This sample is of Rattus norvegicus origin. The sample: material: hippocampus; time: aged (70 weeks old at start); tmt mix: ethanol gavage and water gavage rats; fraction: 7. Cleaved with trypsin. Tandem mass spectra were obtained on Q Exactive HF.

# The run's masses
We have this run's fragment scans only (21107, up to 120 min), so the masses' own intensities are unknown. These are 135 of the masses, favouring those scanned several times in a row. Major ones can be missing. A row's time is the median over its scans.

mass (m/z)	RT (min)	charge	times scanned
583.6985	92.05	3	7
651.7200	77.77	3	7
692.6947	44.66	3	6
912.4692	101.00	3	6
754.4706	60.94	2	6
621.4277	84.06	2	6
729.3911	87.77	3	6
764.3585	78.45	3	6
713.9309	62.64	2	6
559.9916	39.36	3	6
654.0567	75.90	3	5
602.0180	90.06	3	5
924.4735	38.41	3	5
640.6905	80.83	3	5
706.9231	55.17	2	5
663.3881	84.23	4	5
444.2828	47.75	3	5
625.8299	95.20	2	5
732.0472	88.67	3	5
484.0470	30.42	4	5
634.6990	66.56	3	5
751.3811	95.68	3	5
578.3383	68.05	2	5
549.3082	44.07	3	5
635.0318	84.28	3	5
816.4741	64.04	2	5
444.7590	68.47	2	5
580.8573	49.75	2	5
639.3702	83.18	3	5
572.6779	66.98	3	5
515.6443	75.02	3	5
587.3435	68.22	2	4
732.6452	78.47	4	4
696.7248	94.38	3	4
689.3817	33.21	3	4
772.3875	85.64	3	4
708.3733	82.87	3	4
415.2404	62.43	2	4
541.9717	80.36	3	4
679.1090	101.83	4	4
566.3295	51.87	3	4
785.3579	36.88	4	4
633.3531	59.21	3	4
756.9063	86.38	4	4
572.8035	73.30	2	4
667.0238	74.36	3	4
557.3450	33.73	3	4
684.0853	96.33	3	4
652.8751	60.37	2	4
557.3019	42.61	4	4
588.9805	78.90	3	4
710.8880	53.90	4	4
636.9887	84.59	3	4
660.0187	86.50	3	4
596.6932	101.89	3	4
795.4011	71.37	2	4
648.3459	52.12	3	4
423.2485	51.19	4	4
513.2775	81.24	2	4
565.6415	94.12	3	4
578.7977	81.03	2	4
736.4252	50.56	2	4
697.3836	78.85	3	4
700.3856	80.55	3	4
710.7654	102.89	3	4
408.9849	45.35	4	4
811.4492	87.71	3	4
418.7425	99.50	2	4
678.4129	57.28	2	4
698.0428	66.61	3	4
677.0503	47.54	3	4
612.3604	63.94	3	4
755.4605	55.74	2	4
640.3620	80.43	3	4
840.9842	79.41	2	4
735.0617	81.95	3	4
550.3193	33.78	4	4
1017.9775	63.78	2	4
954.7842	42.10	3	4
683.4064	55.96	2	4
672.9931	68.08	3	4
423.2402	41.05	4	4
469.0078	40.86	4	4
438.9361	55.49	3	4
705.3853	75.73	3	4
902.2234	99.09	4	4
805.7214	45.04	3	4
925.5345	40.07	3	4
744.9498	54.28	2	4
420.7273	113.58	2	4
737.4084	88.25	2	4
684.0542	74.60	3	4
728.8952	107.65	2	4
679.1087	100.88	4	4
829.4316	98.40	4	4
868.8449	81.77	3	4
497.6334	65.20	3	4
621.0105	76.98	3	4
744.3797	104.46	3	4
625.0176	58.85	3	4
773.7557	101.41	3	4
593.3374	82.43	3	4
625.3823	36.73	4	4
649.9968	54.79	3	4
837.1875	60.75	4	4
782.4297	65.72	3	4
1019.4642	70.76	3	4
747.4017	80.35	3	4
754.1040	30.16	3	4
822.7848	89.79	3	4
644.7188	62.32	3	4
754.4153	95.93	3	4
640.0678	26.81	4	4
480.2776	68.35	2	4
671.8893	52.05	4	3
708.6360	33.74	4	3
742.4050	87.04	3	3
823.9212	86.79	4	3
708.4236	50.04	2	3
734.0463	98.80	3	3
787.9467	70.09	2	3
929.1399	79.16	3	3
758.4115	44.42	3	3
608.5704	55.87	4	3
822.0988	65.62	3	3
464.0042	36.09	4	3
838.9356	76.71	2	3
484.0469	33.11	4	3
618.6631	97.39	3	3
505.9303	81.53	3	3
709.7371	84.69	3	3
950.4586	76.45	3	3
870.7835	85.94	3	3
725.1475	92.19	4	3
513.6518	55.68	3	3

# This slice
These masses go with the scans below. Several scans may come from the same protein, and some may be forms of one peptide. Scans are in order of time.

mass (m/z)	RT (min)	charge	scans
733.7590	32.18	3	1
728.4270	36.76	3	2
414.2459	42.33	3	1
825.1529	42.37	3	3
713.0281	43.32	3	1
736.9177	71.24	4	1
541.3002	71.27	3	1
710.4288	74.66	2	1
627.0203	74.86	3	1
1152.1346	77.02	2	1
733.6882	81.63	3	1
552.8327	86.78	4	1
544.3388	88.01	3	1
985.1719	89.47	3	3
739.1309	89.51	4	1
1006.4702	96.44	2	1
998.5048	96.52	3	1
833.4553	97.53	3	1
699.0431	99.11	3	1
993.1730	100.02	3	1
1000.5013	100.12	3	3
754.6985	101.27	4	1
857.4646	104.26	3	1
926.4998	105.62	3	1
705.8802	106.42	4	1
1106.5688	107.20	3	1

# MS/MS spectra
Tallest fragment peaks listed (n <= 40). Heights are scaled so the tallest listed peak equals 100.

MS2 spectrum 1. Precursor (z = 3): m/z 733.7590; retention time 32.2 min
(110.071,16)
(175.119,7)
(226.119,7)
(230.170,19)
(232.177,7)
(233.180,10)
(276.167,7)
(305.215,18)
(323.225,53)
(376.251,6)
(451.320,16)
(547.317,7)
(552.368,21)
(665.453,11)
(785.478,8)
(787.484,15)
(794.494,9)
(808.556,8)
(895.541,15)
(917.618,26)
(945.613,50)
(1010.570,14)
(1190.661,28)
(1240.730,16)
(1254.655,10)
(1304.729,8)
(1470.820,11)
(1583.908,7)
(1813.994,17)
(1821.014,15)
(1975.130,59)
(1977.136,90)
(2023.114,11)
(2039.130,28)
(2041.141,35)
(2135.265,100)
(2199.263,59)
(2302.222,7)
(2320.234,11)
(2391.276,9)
Peak labels:
imm(H)	110.07
whole tag	305.22
b1	376.25
y1	451.32
y2	552.37
y3	665.45
y4	794.49
b2	808.56
y5	895.54
a3	917.62
b3	945.61
y6	1010.57
y8-64	1190.66
b6-64	1240.73
y8	1254.66
b6	1304.73
b8-64	1470.82
b9-64	1583.91
p	2199.26
Putative peptide: (tmtpro)-AK(tmtpro)HPM(ox)DTEITK(tmtpro) [99%]
From: AP-2 complex subunit alpha-2 (Ap2a2, P18484)

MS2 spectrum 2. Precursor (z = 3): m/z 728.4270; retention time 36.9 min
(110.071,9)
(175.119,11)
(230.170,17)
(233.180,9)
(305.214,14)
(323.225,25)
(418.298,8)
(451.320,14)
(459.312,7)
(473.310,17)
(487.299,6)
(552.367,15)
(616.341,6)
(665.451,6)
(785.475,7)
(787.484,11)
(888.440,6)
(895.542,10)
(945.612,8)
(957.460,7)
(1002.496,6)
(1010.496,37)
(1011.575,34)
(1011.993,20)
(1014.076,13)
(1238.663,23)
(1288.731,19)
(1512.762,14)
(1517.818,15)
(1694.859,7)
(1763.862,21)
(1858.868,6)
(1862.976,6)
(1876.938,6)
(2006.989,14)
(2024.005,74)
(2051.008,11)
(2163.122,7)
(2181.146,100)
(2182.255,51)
Against scan 1, the neutral mass is about 16.00 Da lighter. The peaks in common include scan 1's b3, y1, y2, y3 and y5. Moved by the same mass: scan 1's b6 to 1288.73, y8 to 1238.66.
Peak labels:
imm(H)	110.07
whole tag	305.21
y1	451.32
b3^2	473.31
y2	552.37
y3	665.45
y5	895.54
b3	945.61
y8	1238.66
b6	1288.73
Putative peptide: (tmtpro)-AK(tmtpro)HPMDTEITK(tmtpro) [99%]
From: AP-2 complex subunit alpha-2 (Ap2a2, P18484)

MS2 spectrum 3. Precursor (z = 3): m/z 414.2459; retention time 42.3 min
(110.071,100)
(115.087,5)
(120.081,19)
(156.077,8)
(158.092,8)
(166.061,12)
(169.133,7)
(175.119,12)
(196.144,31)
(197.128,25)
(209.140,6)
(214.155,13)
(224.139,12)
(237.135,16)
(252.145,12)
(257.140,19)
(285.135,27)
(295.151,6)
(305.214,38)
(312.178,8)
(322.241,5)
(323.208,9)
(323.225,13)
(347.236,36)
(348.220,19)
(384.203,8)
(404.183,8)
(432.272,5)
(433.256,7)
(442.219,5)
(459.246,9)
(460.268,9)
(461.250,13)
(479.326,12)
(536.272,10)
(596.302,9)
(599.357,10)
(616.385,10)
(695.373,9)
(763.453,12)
Peak labels: nothing assigned
Putative peptide: no peptide assigned

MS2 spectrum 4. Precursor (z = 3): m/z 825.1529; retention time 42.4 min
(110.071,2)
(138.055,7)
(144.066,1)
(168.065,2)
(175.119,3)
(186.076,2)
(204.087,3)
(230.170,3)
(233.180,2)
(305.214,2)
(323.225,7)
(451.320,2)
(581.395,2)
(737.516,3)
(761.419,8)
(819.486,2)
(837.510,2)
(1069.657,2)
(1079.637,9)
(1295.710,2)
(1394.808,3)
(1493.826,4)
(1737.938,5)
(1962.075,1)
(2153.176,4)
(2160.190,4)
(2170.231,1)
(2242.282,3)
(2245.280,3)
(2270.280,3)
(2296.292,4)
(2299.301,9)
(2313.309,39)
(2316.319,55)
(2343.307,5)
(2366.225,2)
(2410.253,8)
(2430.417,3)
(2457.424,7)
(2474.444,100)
Peak labels:
y1	175.12
whole tag	305.21
b1	737.52
y4	837.51
y6	1079.64
y8	1295.71
b8	1394.81
Putative peptide: (tmtpro)-K(tmtpro)GPSTVTDLEETK(tmtpro)R [90%]
From: AP-2 complex subunit alpha-2 (Ap2a2, P18484)

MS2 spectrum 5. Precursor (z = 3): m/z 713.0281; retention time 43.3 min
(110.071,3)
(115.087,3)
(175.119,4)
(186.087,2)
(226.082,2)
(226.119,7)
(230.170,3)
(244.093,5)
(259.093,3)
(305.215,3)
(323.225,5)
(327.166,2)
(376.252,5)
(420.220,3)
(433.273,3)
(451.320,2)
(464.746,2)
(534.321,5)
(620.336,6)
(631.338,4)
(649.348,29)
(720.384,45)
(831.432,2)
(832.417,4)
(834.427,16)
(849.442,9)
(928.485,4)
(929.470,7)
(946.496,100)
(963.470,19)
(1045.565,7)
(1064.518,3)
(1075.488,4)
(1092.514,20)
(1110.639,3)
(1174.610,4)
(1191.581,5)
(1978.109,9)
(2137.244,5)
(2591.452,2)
Peak labels:
y1	175.12
int AN	186.09
int NE-18	226.08
int PQ	226.12
int NE	244.09
int EE	259.09
whole tag	305.22
int PQT	327.17
b1	376.25
y4	420.22
b2	433.27
y9-18^2	464.75
b3	534.32
y6	620.34
b4-18	631.34
b4	649.35
b5	720.38
y8-18	831.43
y8-17	832.42
b6	834.43
y8	849.44
y9-18	928.49
y9-17	929.47
y9	946.50
b7	963.47
y10	1045.57
a8	1064.52
b8-17	1075.49
b8	1092.51
y11	1174.61
b9	1191.58
Putative peptide: (tmtpro)-AGTDANEEVPQTSLSSAR [99%]
From: GRB10 interacting GYF protein 2 (Gigyf2, A0A096MKC0)

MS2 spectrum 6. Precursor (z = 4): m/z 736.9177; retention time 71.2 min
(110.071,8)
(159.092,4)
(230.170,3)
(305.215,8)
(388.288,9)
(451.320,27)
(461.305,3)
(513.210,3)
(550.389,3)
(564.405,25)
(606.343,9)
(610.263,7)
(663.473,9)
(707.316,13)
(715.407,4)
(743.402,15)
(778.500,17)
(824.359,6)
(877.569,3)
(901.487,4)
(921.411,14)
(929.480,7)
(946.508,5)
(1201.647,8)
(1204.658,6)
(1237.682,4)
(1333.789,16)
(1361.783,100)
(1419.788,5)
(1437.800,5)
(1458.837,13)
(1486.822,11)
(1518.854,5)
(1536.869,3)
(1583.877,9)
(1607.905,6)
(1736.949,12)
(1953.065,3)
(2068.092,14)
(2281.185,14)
Peak labels:
imm(H)	110.07
imm(W)	159.09
whole tag	305.22
y1	451.32
int PWND	513.21
y2	564.41
b3	606.34
int PPWND	610.26
y3	663.47
int PPPWND	707.32
a4	715.41
b4	743.40
y4	778.50
y5	877.57
a5	901.49
b5	929.48
a6	1333.79
b6	1361.78
b7	1458.84
y10	1486.82
y11	1583.88
b11	1953.07
b12	2068.09
Putative peptide: (tmtpro)-ETAHWK(tmtpro)PPPWNDVDVLK(tmtpro) [99%]
From: NADH dehydrogenase [ubiquinone] iron-sulfur protein 2, mitochondrial (Ndufs2, Q641Y2)

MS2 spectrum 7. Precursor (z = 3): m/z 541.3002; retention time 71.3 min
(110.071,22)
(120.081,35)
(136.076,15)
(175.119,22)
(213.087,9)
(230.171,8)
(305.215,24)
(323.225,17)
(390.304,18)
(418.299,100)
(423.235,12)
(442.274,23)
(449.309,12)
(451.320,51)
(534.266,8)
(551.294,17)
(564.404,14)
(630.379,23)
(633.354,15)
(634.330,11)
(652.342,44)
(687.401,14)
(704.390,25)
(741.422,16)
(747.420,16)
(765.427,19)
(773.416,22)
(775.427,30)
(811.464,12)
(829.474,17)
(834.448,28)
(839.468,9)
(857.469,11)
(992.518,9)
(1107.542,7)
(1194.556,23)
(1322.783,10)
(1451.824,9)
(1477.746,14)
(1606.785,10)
Peak labels:
imm(F)	120.08
y1	175.12
int PD	213.09
whole tag	305.22
a1	390.30
b1	418.30
y3	423.24
y4-17	534.27
y4	551.29
b3	630.38
y5-18	634.33
y5	652.34
b4	687.40
y6-18	747.42
y6	765.43
a6	829.47
y7	834.45
b6	857.47
y9	992.52
y10	1107.54
Putative peptide: (tmtpro)-LPDGTS(-h2o)LTQTFR [80%] / (tmtpro)-LPDGT(-h2o)SLTQTFR [10%]
From: UBX domain-containing protein 1 (Ubxn1, Q499N6)

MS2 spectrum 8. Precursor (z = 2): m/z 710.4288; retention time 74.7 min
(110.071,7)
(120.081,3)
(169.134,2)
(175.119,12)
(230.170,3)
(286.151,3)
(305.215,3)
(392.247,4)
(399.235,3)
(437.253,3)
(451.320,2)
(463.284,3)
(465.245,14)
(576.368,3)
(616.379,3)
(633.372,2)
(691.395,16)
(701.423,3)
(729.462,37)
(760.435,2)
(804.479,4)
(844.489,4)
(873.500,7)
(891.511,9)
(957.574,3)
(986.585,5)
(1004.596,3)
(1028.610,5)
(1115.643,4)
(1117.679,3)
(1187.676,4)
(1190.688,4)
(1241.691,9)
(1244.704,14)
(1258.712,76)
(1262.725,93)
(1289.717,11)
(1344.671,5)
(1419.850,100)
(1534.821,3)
Peak labels:
y1	175.12
y2-17	286.15
whole tag	305.22
b1	392.25
y3-17	399.24
b2	463.28
b3	576.37
y5	616.38
b4	691.40
p-18^2	701.42
y6	729.46
b5	804.48
y7	844.49
b6-18	873.50
b6	891.51
y8	957.57
b7-18	986.59
b7	1004.60
y9	1028.61
b8	1117.68
p	1419.85
Putative peptide: (tmtpro)-SAIDISILQR [99%]
From: Engulfment and cell motility 1 (Elmo1, G8CYZ7)

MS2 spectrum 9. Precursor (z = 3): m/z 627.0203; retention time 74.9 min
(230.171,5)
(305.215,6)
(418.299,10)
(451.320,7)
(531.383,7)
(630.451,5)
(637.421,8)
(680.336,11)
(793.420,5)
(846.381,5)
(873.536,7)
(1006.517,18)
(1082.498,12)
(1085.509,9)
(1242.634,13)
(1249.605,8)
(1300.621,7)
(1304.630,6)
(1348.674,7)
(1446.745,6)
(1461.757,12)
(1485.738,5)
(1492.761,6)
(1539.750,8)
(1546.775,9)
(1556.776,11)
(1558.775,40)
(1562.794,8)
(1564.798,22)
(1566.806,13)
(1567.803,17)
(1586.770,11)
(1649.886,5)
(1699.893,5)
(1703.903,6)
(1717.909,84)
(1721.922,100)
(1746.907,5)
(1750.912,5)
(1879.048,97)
Peak labels:
whole tag	305.22
b1	418.30
y1	451.32
b2	531.38
b3	630.45
y3	637.42
b6	873.54
y6	1006.52
b9	1242.63
y9	1249.61
y10	1348.67
y11	1461.76
p	1879.05
Putative peptide: (tmtpro)-ILVAGDTMDSVK(tmtpro) + a sodium ion in place of a proton (+21.982 Da) (site open) [90%]
From: AP-2 complex subunit alpha-2 (Ap2a2, P18484)

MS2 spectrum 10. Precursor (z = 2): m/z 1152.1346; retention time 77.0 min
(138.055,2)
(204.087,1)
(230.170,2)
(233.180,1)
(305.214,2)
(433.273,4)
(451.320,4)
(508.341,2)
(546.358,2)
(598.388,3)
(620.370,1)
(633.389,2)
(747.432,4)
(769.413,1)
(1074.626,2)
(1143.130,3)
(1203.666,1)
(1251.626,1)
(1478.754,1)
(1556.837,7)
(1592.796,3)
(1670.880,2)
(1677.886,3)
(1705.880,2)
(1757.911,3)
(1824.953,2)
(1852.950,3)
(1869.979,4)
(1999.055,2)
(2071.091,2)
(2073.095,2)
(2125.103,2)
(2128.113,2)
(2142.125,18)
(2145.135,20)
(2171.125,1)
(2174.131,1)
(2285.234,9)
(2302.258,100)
Peak labels:
whole tag	305.21
b1	433.27
y1	451.32
b2	546.36
y2	598.39
b3	633.39
b4	747.43
p-18^2	1143.13
y7	1203.67
b8	1251.63
b10	1478.75
y10	1556.84
b11	1592.80
y11	1670.88
a12	1677.89
b12	1705.88
y12	1757.91
a13	1824.95
b13	1852.95
Putative peptide: (tmtpro)-QLSNPQQEVQNIFK(tmtpro), carrying a sodium ion in place of a proton (+21.982 Da) at an undetermined site [90%]
From: AP-2 complex subunit alpha-2 (Ap2a2, P18484)

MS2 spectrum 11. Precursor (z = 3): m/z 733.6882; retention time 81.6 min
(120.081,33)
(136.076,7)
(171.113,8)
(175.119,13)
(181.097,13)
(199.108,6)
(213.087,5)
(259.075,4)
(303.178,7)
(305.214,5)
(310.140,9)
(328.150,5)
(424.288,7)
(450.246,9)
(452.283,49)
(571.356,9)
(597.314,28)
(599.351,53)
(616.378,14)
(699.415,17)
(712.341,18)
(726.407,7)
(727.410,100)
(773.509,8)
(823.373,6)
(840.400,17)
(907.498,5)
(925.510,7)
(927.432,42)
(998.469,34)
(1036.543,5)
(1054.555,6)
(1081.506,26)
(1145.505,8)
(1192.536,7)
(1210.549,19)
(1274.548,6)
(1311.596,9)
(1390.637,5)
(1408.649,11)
Peak labels:
imm(F)	120.08
int PT-28	171.11
y1	175.12
int PT-18	181.10
int PT	199.11
y2	303.18
whole tag	305.21
int PTE-18	310.14
int PTE	328.15
a1	424.29
y3	450.25
b1	452.28
a2	571.36
y4	597.31
b2	599.35
a3	699.42
y5	712.34
b3	727.41
y6-17	823.37
y6	840.40
b5-18	907.50
b5	925.51
y7	927.43
y8	998.47
b6-18	1036.54
b6	1054.56
y9-64	1081.51
y9	1145.51
y10-64	1210.55
y10	1274.55
y11-64	1311.60
y12-64	1408.65
Putative peptide: (tmtpro)-FFQPTEM(ox)ASQDFFQR [99%]
From: AP-2 complex subunit alpha-2 (Ap2a2, P18484)

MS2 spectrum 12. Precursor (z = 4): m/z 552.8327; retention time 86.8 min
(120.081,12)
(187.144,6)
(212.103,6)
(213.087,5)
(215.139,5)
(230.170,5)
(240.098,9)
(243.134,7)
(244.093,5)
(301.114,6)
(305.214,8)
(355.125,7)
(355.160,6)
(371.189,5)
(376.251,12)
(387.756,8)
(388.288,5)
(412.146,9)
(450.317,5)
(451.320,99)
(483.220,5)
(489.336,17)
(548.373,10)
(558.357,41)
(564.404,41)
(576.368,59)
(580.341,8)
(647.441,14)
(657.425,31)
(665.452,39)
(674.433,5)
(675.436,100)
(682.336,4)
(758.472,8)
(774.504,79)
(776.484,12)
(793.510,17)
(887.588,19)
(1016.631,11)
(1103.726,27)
Peak labels:
int TL-28	187.14
int TL	215.14
int LE	243.13
int QD	244.09
int QDG	301.11
whole tag	305.21
int LEQ	371.19
b1	376.25
y1	451.32
b2	489.34
a3	548.37
b3-18	558.36
y2	564.40
b3	576.37
y3-18	647.44
b4-18	657.43
y3	665.45
b4	675.44
b5	774.50
y4-17	776.48
y4	793.51
b6	887.59
b7	1016.63
Putative peptide: (tmtpro)-ALSVVLEQDGVQTLK(tmtpro) [99%]
From: HBS1-like protein (Hbs1l, Q6AXM7)

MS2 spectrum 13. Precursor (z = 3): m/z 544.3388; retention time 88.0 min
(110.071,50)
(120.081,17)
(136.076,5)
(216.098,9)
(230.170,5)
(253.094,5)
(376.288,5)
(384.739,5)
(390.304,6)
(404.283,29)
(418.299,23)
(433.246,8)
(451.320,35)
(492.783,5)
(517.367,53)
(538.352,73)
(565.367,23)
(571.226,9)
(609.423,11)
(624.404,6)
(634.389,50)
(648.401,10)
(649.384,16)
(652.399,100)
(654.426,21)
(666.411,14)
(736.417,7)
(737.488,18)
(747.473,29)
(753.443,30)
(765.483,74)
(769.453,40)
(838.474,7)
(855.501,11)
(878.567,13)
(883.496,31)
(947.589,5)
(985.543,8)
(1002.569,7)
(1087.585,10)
Peak labels:
imm(F)	120.08
int SQ	216.10
a1	390.30
b1	418.30
y1	451.32
y2	538.35
b2	565.37
a3	624.40
b3-18	634.39
y3-18	648.40
y3-17	649.38
b3	652.40
y3	666.41
y4-17	736.42
a4	737.49
b4-18	747.47
y4	753.44
b4	765.48
b5	878.57
b6-18	947.59
Putative peptide: (tmtpro)-IFSILSQSK(tmtpro) [99%]
From: P-type phospholipid transporter (Abca1, A0A8I5ZLK5)

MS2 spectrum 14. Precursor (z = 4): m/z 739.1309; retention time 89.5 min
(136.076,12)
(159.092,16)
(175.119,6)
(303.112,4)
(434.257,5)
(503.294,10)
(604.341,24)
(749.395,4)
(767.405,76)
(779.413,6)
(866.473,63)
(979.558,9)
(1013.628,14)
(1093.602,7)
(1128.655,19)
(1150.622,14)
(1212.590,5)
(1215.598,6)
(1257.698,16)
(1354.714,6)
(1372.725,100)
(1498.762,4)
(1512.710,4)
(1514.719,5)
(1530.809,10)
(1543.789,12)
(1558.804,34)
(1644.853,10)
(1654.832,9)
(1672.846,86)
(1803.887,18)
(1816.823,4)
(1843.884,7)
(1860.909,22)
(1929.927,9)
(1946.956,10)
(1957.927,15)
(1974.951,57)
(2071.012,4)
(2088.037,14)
Peak labels:
imm(Y)	136.08
imm(W)	159.09
y1	175.12
int NMG	303.11
b1	434.26
y4	503.29
y5	604.34
y6-18	749.40
y6	767.41
y7	866.47
y8	979.56
b3	1013.63
y9	1093.60
b4	1128.66
y10	1150.62
b5	1257.70
b6-18	1354.71
b6	1372.73
a7	1530.81
b7	1558.80
a8	1644.85
b8-18	1654.83
b8	1672.85
b9	1803.89
b10-17	1843.88
b10	1860.91
a11	1946.96
b11-17	1957.93
b11	1974.95
b12-17	2071.01
b12	2088.04
Putative peptide: (tmtpro)-EFK(tmtpro)DEDWNMGNIVYTLTNR [99%]
From: 1,4-alpha-glucan branching enzyme (Gbe1, A0A0G2JTB2)

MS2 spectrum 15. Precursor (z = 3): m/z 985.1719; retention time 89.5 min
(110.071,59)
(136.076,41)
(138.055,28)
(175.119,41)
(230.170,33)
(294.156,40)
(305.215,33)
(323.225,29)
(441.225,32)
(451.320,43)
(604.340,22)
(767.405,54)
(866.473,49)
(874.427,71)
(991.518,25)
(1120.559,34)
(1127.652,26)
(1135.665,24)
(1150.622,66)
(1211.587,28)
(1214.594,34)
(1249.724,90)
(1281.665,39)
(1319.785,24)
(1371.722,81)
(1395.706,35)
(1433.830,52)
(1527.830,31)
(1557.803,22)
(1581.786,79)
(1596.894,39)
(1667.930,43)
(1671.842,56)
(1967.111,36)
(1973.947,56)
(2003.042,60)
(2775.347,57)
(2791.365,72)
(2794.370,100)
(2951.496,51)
Same neutral mass as scan 14, at another charge and at about the same time. Shared peaks include scan 14's y1, y5, y6, y7 and y10.
Peak labels:
imm(Y)	136.08
y1	175.12
whole tag	305.22
y5	604.34
y6	767.41
y7	866.47
y10	1150.62
y11	1281.67
y12	1395.71
y13	1581.79
Putative peptide: (tmtpro)-EFK(tmtpro)DEDWNMGNIVYTLTNR [90%]
From: 1,4-alpha-glucan branching enzyme (Gbe1, A0A0G2JTB2)

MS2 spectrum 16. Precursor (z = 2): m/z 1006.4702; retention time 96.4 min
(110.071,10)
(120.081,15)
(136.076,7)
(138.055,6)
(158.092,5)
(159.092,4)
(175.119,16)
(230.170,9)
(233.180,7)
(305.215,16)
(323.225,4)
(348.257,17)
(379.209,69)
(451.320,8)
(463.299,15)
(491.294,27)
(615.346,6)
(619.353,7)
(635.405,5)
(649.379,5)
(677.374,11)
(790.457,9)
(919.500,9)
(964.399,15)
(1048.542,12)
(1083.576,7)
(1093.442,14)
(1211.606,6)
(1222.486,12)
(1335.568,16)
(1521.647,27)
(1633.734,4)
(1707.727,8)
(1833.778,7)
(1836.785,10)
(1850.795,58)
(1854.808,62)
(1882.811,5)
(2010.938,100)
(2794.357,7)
Peak labels:
imm(F)	120.08
imm(Y)	136.08
y1-17	158.09
imm(W)	159.09
y1	175.12
whole tag	305.22
y3	379.21
a1	463.30
b1	491.29
a2	649.38
b2	677.37
b3	790.46
b4	919.50
y7	964.40
b5	1048.54
y8	1093.44
b6	1211.61
y9	1222.49
y10	1335.57
y11	1521.65
b9	1633.73
Putative peptide: (tmtpro)-WWLEEYC(cam)FDGFR [99%]
From: 1,4-alpha-glucan branching enzyme (Gbe1, A0A0G2JTB2)

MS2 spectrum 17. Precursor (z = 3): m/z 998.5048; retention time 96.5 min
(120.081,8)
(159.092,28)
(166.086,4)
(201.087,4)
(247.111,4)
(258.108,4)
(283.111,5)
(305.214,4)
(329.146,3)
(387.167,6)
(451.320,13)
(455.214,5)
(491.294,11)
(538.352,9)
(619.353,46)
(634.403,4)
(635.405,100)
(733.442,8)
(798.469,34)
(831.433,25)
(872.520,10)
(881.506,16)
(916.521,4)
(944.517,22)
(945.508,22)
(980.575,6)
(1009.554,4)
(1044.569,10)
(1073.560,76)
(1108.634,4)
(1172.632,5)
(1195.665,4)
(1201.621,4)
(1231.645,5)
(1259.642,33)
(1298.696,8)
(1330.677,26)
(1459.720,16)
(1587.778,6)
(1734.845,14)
Peak labels:
imm(F)	120.08
imm(W)	159.09
int AE	201.09
int VM(ox)	247.11
int EQ	258.11
whole tag	305.21
int AEQ	329.15
int EWA	387.17
y1	451.32
int PDIE	455.21
b1	491.29
y2	538.35
b2	619.35
y3	635.41
y4	798.47
b4	831.43
y5-64	881.51
a5	916.52
b5	944.52
y5	945.51
y6-64	980.58
y6	1044.57
b6	1073.56
y8-64	1108.63
y8	1172.63
y9-64	1195.67
a7	1231.65
b7	1259.64
b8	1330.68
b9	1459.72
b10	1587.78
b11	1734.85
Putative peptide: (tmtpro)-WQPDIEWAEQFSGAVM(ox)YPSK(tmtpro) [99%]
From: NADH dehydrogenase [ubiquinone] iron-sulfur protein 2, mitochondrial (Ndufs2, Q641Y2)
Further peaks fit a co-eluting peptide: (tmtpro)-LISDFEDTDGEGGAYTDNELDEPAEEPLVSSITR/4 at m/z 997.97, with b4 733.44, y8 872.52, b6 1009.55, y12 1298.70

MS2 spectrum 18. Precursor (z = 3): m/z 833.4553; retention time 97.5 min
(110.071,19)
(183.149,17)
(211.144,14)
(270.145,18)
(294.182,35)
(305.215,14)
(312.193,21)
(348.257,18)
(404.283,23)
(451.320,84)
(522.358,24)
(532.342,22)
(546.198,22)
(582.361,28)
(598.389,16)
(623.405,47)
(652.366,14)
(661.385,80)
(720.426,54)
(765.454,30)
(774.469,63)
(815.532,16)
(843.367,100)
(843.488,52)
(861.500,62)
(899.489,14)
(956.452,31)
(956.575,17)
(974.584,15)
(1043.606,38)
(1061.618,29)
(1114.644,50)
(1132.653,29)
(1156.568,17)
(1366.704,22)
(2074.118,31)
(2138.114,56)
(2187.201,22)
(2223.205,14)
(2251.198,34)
Peak labels:
imm(H)	110.07
int PL-28	183.15
int PL	211.14
int PLT-18	294.18
whole tag	305.22
int PLT	312.19
b1	404.28
b2	532.34
y4	546.20
b3	661.39
b4	774.47
y7	843.37
b5-18	843.49
b5	861.50
y8	956.45
b6-18	956.58
b6	974.58
b7-18	1043.61
b7	1061.62
b8-18	1114.64
b8	1132.65
y10	1156.57
y12	1366.70
Putative peptide: (tmtpro)-VQELSLSAPLTVLPTVTC(cam)EH [99%]
From: Cystathionine beta-synthase (Cbs, P32232)

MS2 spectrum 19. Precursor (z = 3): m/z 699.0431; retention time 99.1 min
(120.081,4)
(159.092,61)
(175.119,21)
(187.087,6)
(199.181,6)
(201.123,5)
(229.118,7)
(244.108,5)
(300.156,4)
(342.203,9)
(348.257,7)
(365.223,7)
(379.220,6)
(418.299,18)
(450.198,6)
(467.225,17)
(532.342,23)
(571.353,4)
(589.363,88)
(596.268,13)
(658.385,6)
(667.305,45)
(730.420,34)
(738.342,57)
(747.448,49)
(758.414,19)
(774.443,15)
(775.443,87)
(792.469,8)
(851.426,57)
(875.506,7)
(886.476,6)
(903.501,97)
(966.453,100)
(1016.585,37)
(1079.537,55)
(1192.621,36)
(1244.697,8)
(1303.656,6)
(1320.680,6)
Peak labels:
imm(W)	159.09
y1	175.12
int ID-28	201.12
int ID	229.12
int GW	244.11
int DLA	300.16
int LID	342.20
b1	418.30
y3-17	450.20
y3	467.23
b2	532.34
b3-18	571.35
b3	589.36
y4	596.27
y5	667.31
y6	738.34
a4	747.45
b4-17	758.41
b4	775.44
y7	851.43
a5	875.51
b5-17	886.48
b5	903.50
y8	966.45
b6	1016.59
y9	1079.54
y10	1192.62
b8	1244.70
y11-17	1303.66
y11	1320.68
Putative peptide: (tmtpro)-LNGWQLIDLAAEYER [99%]
From: Phosphatidylinositol-3,5-bisphosphate 3-phosphatase MTMR6 (Mtmr6, A0A0G2JXT6)

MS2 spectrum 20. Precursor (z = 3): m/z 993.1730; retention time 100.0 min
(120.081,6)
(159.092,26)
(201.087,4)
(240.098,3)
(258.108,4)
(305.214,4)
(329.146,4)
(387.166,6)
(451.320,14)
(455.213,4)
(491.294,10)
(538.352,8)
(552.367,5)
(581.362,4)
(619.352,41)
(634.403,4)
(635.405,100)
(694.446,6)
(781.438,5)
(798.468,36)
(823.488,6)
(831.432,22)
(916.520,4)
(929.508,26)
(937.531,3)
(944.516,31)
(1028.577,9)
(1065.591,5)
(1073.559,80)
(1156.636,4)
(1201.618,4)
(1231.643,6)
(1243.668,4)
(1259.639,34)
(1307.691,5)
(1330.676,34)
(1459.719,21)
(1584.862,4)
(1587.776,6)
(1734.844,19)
Against scan 17, the neutral mass is about 16.00 Da lighter. Recurring here: scan 17's b8, b9, b10, b11, y1, y2, y3 and y4. Moved by the same mass: scan 17's y5 to 929.51, y6 to 1028.58, y8 to 1156.64.
Peak labels:
imm(F)	120.08
imm(W)	159.09
int AE	201.09
int EQ-18	240.10
int EQ	258.11
whole tag	305.21
int AEQ	329.15
int EWA	387.17
y1	451.32
int PDIE	455.21
b1	491.29
y2	538.35
b2	619.35
y3	635.41
y4-17	781.44
y4	798.47
b4	831.43
a5	916.52
y5	929.51
b5	944.52
y6	1028.58
b6	1073.56
y8	1156.64
a7	1231.64
y9	1243.67
b7	1259.64
b8	1330.68
b9	1459.72
b10	1587.78
b11	1734.84
Putative peptide: (tmtpro)-WQPDIEWAEQFSGAVMYPSK(tmtpro) [99%]
From: NADH dehydrogenase [ubiquinone] iron-sulfur protein 2, mitochondrial (Ndufs2, Q641Y2)

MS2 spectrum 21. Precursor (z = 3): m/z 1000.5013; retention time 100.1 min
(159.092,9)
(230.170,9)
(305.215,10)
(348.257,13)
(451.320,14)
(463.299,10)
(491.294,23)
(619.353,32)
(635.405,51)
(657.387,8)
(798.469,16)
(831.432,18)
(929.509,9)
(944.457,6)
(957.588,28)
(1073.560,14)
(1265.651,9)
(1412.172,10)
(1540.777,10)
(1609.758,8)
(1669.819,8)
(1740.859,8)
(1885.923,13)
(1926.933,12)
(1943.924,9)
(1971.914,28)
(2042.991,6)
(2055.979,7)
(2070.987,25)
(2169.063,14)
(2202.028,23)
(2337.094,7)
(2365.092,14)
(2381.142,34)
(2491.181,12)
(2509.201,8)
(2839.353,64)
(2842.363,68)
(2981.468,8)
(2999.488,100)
Relative to scan 20, the neutral mass is about 21.98 Da heavier. Recurring here: scan 20's b1, b2, b4, b6, y1, y3, y4 and y5. Shifted by that mass: scan 20's b10 to 1609.76.
Peak labels:
imm(W)	159.09
whole tag	305.22
y1	451.32
a1	463.30
b1	491.29
b2	619.35
y3	635.41
y4	798.47
b4	831.43
y5	929.51
b6	1073.56
b10	1609.76
y12	1669.82
y13	1740.86
y14	1926.93
a14	1943.92
b14	1971.91
a15	2042.99
y15	2055.98
b15	2070.99
y16	2169.06
b16	2202.03
a17	2337.09
b17	2365.09
y18	2381.14
y19-18	2491.18
y19	2509.20
p	2999.49
Putative peptide: (tmtpro)-WQPDIEWAEQFSGAVMYPSK(tmtpro) plus a sodium ion in place of a proton (+21.982 Da), site not determined [90%]
From: NADH dehydrogenase [ubiquinone] iron-sulfur protein 2, mitochondrial (Ndufs2, Q641Y2)

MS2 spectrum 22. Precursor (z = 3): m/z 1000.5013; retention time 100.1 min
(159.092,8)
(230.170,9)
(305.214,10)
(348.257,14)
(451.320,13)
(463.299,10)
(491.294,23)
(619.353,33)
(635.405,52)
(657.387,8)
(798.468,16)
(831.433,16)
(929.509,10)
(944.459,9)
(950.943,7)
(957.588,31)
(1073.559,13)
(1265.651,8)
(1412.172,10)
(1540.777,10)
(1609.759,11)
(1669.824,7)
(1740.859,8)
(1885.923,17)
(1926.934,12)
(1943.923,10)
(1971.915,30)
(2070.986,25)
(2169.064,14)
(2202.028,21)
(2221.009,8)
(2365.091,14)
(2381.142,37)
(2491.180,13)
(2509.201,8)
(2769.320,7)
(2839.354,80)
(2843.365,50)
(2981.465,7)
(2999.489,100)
The same precursor as scan 21 and at about the same time. Recurring here: scan 21's y4, y5, y12, y13, y14, y16, y18 and y19.
Peak labels:
imm(W)	159.09
whole tag	305.21
y1	451.32
a1	463.30
b1	491.29
b2	619.35
y3	635.41
y4	798.47
b4	831.43
y5	929.51
b6	1073.56
b10	1609.76
y12	1669.82
y13	1740.86
y14	1926.93
a14	1943.92
b14	1971.92
b15	2070.99
y16	2169.06
b16	2202.03
b17	2365.09
y18	2381.14
y19-18	2491.18
y19	2509.20
p	2999.49
Putative peptide: (tmtpro)-WQPDIEWAEQFSGAVMYPSK(tmtpro) plus a sodium ion in place of a proton (+21.982 Da), site not determined [90%]
From: NADH dehydrogenase [ubiquinone] iron-sulfur protein 2, mitochondrial (Ndufs2, Q641Y2)

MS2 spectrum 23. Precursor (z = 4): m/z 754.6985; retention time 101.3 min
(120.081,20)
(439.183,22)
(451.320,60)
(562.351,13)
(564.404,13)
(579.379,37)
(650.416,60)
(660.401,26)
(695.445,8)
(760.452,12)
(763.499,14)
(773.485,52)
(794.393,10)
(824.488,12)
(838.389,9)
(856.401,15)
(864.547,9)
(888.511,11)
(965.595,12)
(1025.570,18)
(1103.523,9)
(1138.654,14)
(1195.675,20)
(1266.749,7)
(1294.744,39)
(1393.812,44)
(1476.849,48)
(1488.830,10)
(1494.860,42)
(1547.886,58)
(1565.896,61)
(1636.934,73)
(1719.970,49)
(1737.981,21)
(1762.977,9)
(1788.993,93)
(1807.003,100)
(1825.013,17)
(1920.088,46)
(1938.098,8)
Peak labels:
y1	451.32
y2-17	562.35
y2	579.38
y3	650.42
b4	760.45
y4	763.50
y5	864.55
b5	888.51
y6	965.60
b6	1025.57
b7	1138.65
b8	1195.68
a9	1266.75
b9	1294.74
b10	1393.81
b11-18	1476.85
b11	1494.86
b12-18	1547.89
b12	1565.90
b13	1636.93
b14-18	1719.97
b14	1737.98
b15-18	1807.00
b15	1825.01
b16-18	1920.09
b16	1938.10
Putative peptide: (tmtpro)-LLNDQHLGVVTAATSLITTLAQK(tmtpro) [99%]
From: AP-2 complex subunit alpha-2 (Ap2a2, P18484)

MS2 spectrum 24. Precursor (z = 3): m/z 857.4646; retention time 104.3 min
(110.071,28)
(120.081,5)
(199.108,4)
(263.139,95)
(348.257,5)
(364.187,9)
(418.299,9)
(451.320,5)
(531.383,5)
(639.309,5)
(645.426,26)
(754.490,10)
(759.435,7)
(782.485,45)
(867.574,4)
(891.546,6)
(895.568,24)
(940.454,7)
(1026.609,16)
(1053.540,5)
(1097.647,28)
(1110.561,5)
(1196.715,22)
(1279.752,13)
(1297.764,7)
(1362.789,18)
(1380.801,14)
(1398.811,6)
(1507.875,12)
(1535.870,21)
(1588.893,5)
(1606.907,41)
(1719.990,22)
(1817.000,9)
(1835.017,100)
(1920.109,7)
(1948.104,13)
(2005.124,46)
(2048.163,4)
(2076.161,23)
Peak labels:
imm(H)	110.07
imm(F)	120.08
int TP	199.11
y2	263.14
y3	364.19
b1	418.30
b2	531.38
b3	645.43
a4	754.49
b11-18^2	759.44
b4	782.49
a5	867.57
b5	895.57
b6	1026.61
b7	1097.65
b8	1196.72
b9-18	1279.75
b9	1297.76
b10-18	1380.80
b10	1398.81
a11	1507.88
b11	1535.87
b12-18	1588.89
b12	1606.91
b13	1719.99
b14-18	1817.00
b14	1835.02
a15	1920.11
b15	1948.10
b16	2005.12
a17	2048.16
b17	2076.16
Putative peptide: (tmtpro)-ILNHIMAVTTHALDIGAMTPF [99%]
From: NADH dehydrogenase [ubiquinone] iron-sulfur protein 2, mitochondrial (Ndufs2, Q641Y2)

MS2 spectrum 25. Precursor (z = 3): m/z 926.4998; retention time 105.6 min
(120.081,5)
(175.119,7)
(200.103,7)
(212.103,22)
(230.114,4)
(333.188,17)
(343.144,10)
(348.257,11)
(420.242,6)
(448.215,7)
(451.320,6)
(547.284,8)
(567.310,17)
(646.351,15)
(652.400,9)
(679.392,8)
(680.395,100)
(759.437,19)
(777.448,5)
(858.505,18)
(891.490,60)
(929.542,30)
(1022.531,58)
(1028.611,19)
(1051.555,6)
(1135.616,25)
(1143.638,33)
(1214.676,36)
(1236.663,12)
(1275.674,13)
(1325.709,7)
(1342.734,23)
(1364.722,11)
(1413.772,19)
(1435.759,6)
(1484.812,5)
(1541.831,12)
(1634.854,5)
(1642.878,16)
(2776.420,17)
Peak labels:
imm(F)	120.08
y1	175.12
int AQ	200.10
int PN	212.10
int TGA	230.11
y3	333.19
int PNM	343.14
b1	420.24
y4	448.22
y5	547.28
b2	567.31
y6	646.35
a3	652.40
b3	680.40
y7	759.44
b4	777.45
y8	858.51
b5	891.49
y9	929.54
b6	1022.53
y10	1028.61
b7	1135.62
y11	1143.64
y12	1214.68
b8	1236.66
b9-18	1275.67
y13-17	1325.71
y13	1342.73
b10	1364.72
y14	1413.77
b11	1435.76
y15	1484.81
y16	1541.83
b13	1634.85
y17	1642.88
Putative peptide: (tmtpro)-DFIPNMITGAAQADVAVLVVDASR [99%]
From: HBS1-like protein (Hbs1l, Q6AXM7)

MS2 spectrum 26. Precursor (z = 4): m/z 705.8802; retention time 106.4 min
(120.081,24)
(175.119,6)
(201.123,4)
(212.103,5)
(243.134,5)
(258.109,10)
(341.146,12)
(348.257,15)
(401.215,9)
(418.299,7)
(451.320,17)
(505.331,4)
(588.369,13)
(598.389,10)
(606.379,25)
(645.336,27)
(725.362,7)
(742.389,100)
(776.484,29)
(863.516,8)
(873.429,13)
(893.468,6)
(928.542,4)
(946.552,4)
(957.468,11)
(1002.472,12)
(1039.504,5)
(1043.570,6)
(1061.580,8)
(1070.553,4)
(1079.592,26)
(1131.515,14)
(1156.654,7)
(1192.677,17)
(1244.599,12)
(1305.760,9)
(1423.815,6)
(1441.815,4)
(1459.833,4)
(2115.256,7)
Peak labels:
imm(F)	120.08
y1	175.12
int TV	201.12
int LE	243.13
y3	401.22
b1	418.30
b2	505.33
b3-18	588.37
b3	606.38
y5	645.34
y6-17	725.36
y6	742.39
b5	776.48
b6	863.52
y7	873.43
b7-18	946.55
y8	1002.47
b8-18	1061.58
b8	1079.59
y9	1131.52
b9	1192.68
y10	1244.60
b10	1305.76
b12-18	1459.83
Putative peptide: (tmtpro)-LSTVASTDILATVLEEMPPFPER [99%]
From: AP-2 complex subunit alpha-2 (Ap2a2, P18484)

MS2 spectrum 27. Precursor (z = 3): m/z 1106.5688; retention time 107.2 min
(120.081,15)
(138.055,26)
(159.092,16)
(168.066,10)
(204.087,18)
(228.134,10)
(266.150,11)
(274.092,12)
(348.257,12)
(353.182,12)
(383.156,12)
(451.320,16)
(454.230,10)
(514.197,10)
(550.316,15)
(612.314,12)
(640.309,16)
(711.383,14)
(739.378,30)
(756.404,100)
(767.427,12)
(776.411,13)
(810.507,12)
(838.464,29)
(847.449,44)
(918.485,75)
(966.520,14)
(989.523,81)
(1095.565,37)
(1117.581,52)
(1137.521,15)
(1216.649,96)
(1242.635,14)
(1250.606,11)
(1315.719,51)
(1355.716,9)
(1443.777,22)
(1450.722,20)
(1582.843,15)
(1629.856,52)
Peak labels:
imm(F)	120.08
b4	767.43
b5	838.46
b6	966.52
b7	1095.57
y10	1137.52
b8	1242.64
y11	1250.61
b9	1355.72
y13	1450.72
b11	1582.84
Putative peptide: (tmtpro)-DVTFAQEFINLDGISLLTQMVESGTER [90%]
From: Engulfment and cell motility 1 (Elmo1, G8CYZ7)

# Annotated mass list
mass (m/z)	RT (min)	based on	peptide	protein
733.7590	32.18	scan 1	(tmtpro)-AK(tmtpro)HPM(ox)DTEITK(tmtpro)	Ap2a2
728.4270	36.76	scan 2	(tmtpro)-AK(tmtpro)HPMDTEITK(tmtpro)	Ap2a2
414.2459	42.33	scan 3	not assigned	-
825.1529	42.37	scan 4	(tmtpro)-K(tmtpro)GPSTVTDLEETK(tmtpro)R	Ap2a2
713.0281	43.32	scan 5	(tmtpro)-AGTDANEEVPQTSLSSAR	Gigyf2
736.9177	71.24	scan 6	(tmtpro)-ETAHWK(tmtpro)PPPWNDVDVLK(tmtpro)	Ndufs2
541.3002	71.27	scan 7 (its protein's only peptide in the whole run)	(tmtpro)-LPDGTS(-h2o)LTQTFR (site uncertain)	Ubxn1 (rests on one peptide)
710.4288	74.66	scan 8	(tmtpro)-SAIDISILQR	Elmo1
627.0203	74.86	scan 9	(tmtpro)-ILVAGDTMDSVK(tmtpro) with a sodium ion in place of a proton (+21.982 Da) (unlocalised)	Ap2a2
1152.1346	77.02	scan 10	(tmtpro)-QLSNPQQEVQNIFK(tmtpro), carrying a sodium ion in place of a proton (+21.982 Da) at an undetermined site	Ap2a2
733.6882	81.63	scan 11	(tmtpro)-FFQPTEM(ox)ASQDFFQR	Ap2a2
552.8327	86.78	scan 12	(tmtpro)-ALSVVLEQDGVQTLK(tmtpro)	Hbs1l
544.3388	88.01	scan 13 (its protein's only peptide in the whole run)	(tmtpro)-IFSILSQSK(tmtpro)	Abca1 (rests on one peptide)
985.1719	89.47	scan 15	(tmtpro)-EFK(tmtpro)DEDWNMGNIVYTLTNR	Gbe1
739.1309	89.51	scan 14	(tmtpro)-EFK(tmtpro)DEDWNMGNIVYTLTNR	Gbe1
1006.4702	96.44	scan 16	(tmtpro)-WWLEEYC(cam)FDGFR	Gbe1
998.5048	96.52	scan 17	(tmtpro)-WQPDIEWAEQFSGAVM(ox)YPSK(tmtpro)	Ndufs2
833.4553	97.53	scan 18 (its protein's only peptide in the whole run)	(tmtpro)-VQELSLSAPLTVLPTVTC(cam)EH	Cbs (rests on one peptide)
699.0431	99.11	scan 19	(tmtpro)-LNGWQLIDLAAEYER	Mtmr6
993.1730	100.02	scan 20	(tmtpro)-WQPDIEWAEQFSGAVMYPSK(tmtpro)	Ndufs2
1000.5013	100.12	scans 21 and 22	(tmtpro)-WQPDIEWAEQFSGAVMYPSK(tmtpro) with a sodium ion in place of a proton (+21.982 Da) (unlocalised)	Ndufs2
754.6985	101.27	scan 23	(tmtpro)-LLNDQHLGVVTAATSLITTLAQK(tmtpro)	Ap2a2
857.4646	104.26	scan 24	(tmtpro)-ILNHIMAVTTHALDIGAMTPF	Ndufs2
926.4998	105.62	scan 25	(tmtpro)-DFIPNMITGAAQADVAVLVVDASR	Hbs1l
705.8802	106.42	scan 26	(tmtpro)-LSTVASTDILATVLEEMPPFPER	Ap2a2
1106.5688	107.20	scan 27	(tmtpro)-DVTFAQEFINLDGISLLTQMVESGTER	Elmo1

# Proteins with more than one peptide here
- Scans 1, 2, 4, 9, 10, 11, 23 and 26: 7 peptides of AP-2 complex subunit alpha-2 (Ap2a2, P18484). These scans cover residues 154-165, 195-217, 585-607, 619-632, 825-839 and 842-866 of its 938 residues.
- Scans 6, 17, 20, 21, 22 and 24: 3 peptides of NADH dehydrogenase [ubiquinone] iron-sulfur protein 2, mitochondrial (Ndufs2, Q641Y2). These scans cover residues 37-73 and 180-200 of its 463 residues.
- Scans 8 and 27: 2 peptides of Engulfment and cell motility 1 (Elmo1, G8CYZ7). These scans cover residues 113-139 and 191-200 of its 742 residues.
- Scans 12 and 25: 2 peptides of HBS1-like protein (Hbs1l, Q6AXM7). These scans cover residues 111-125 and 345-368 of its 679 residues.
- Scans 14, 15 and 16: 2 peptides of 1,4-alpha-glucan branching enzyme (Gbe1, A0A0G2JTB2). These scans cover residues 344-355 and 449-467 of its 727 residues.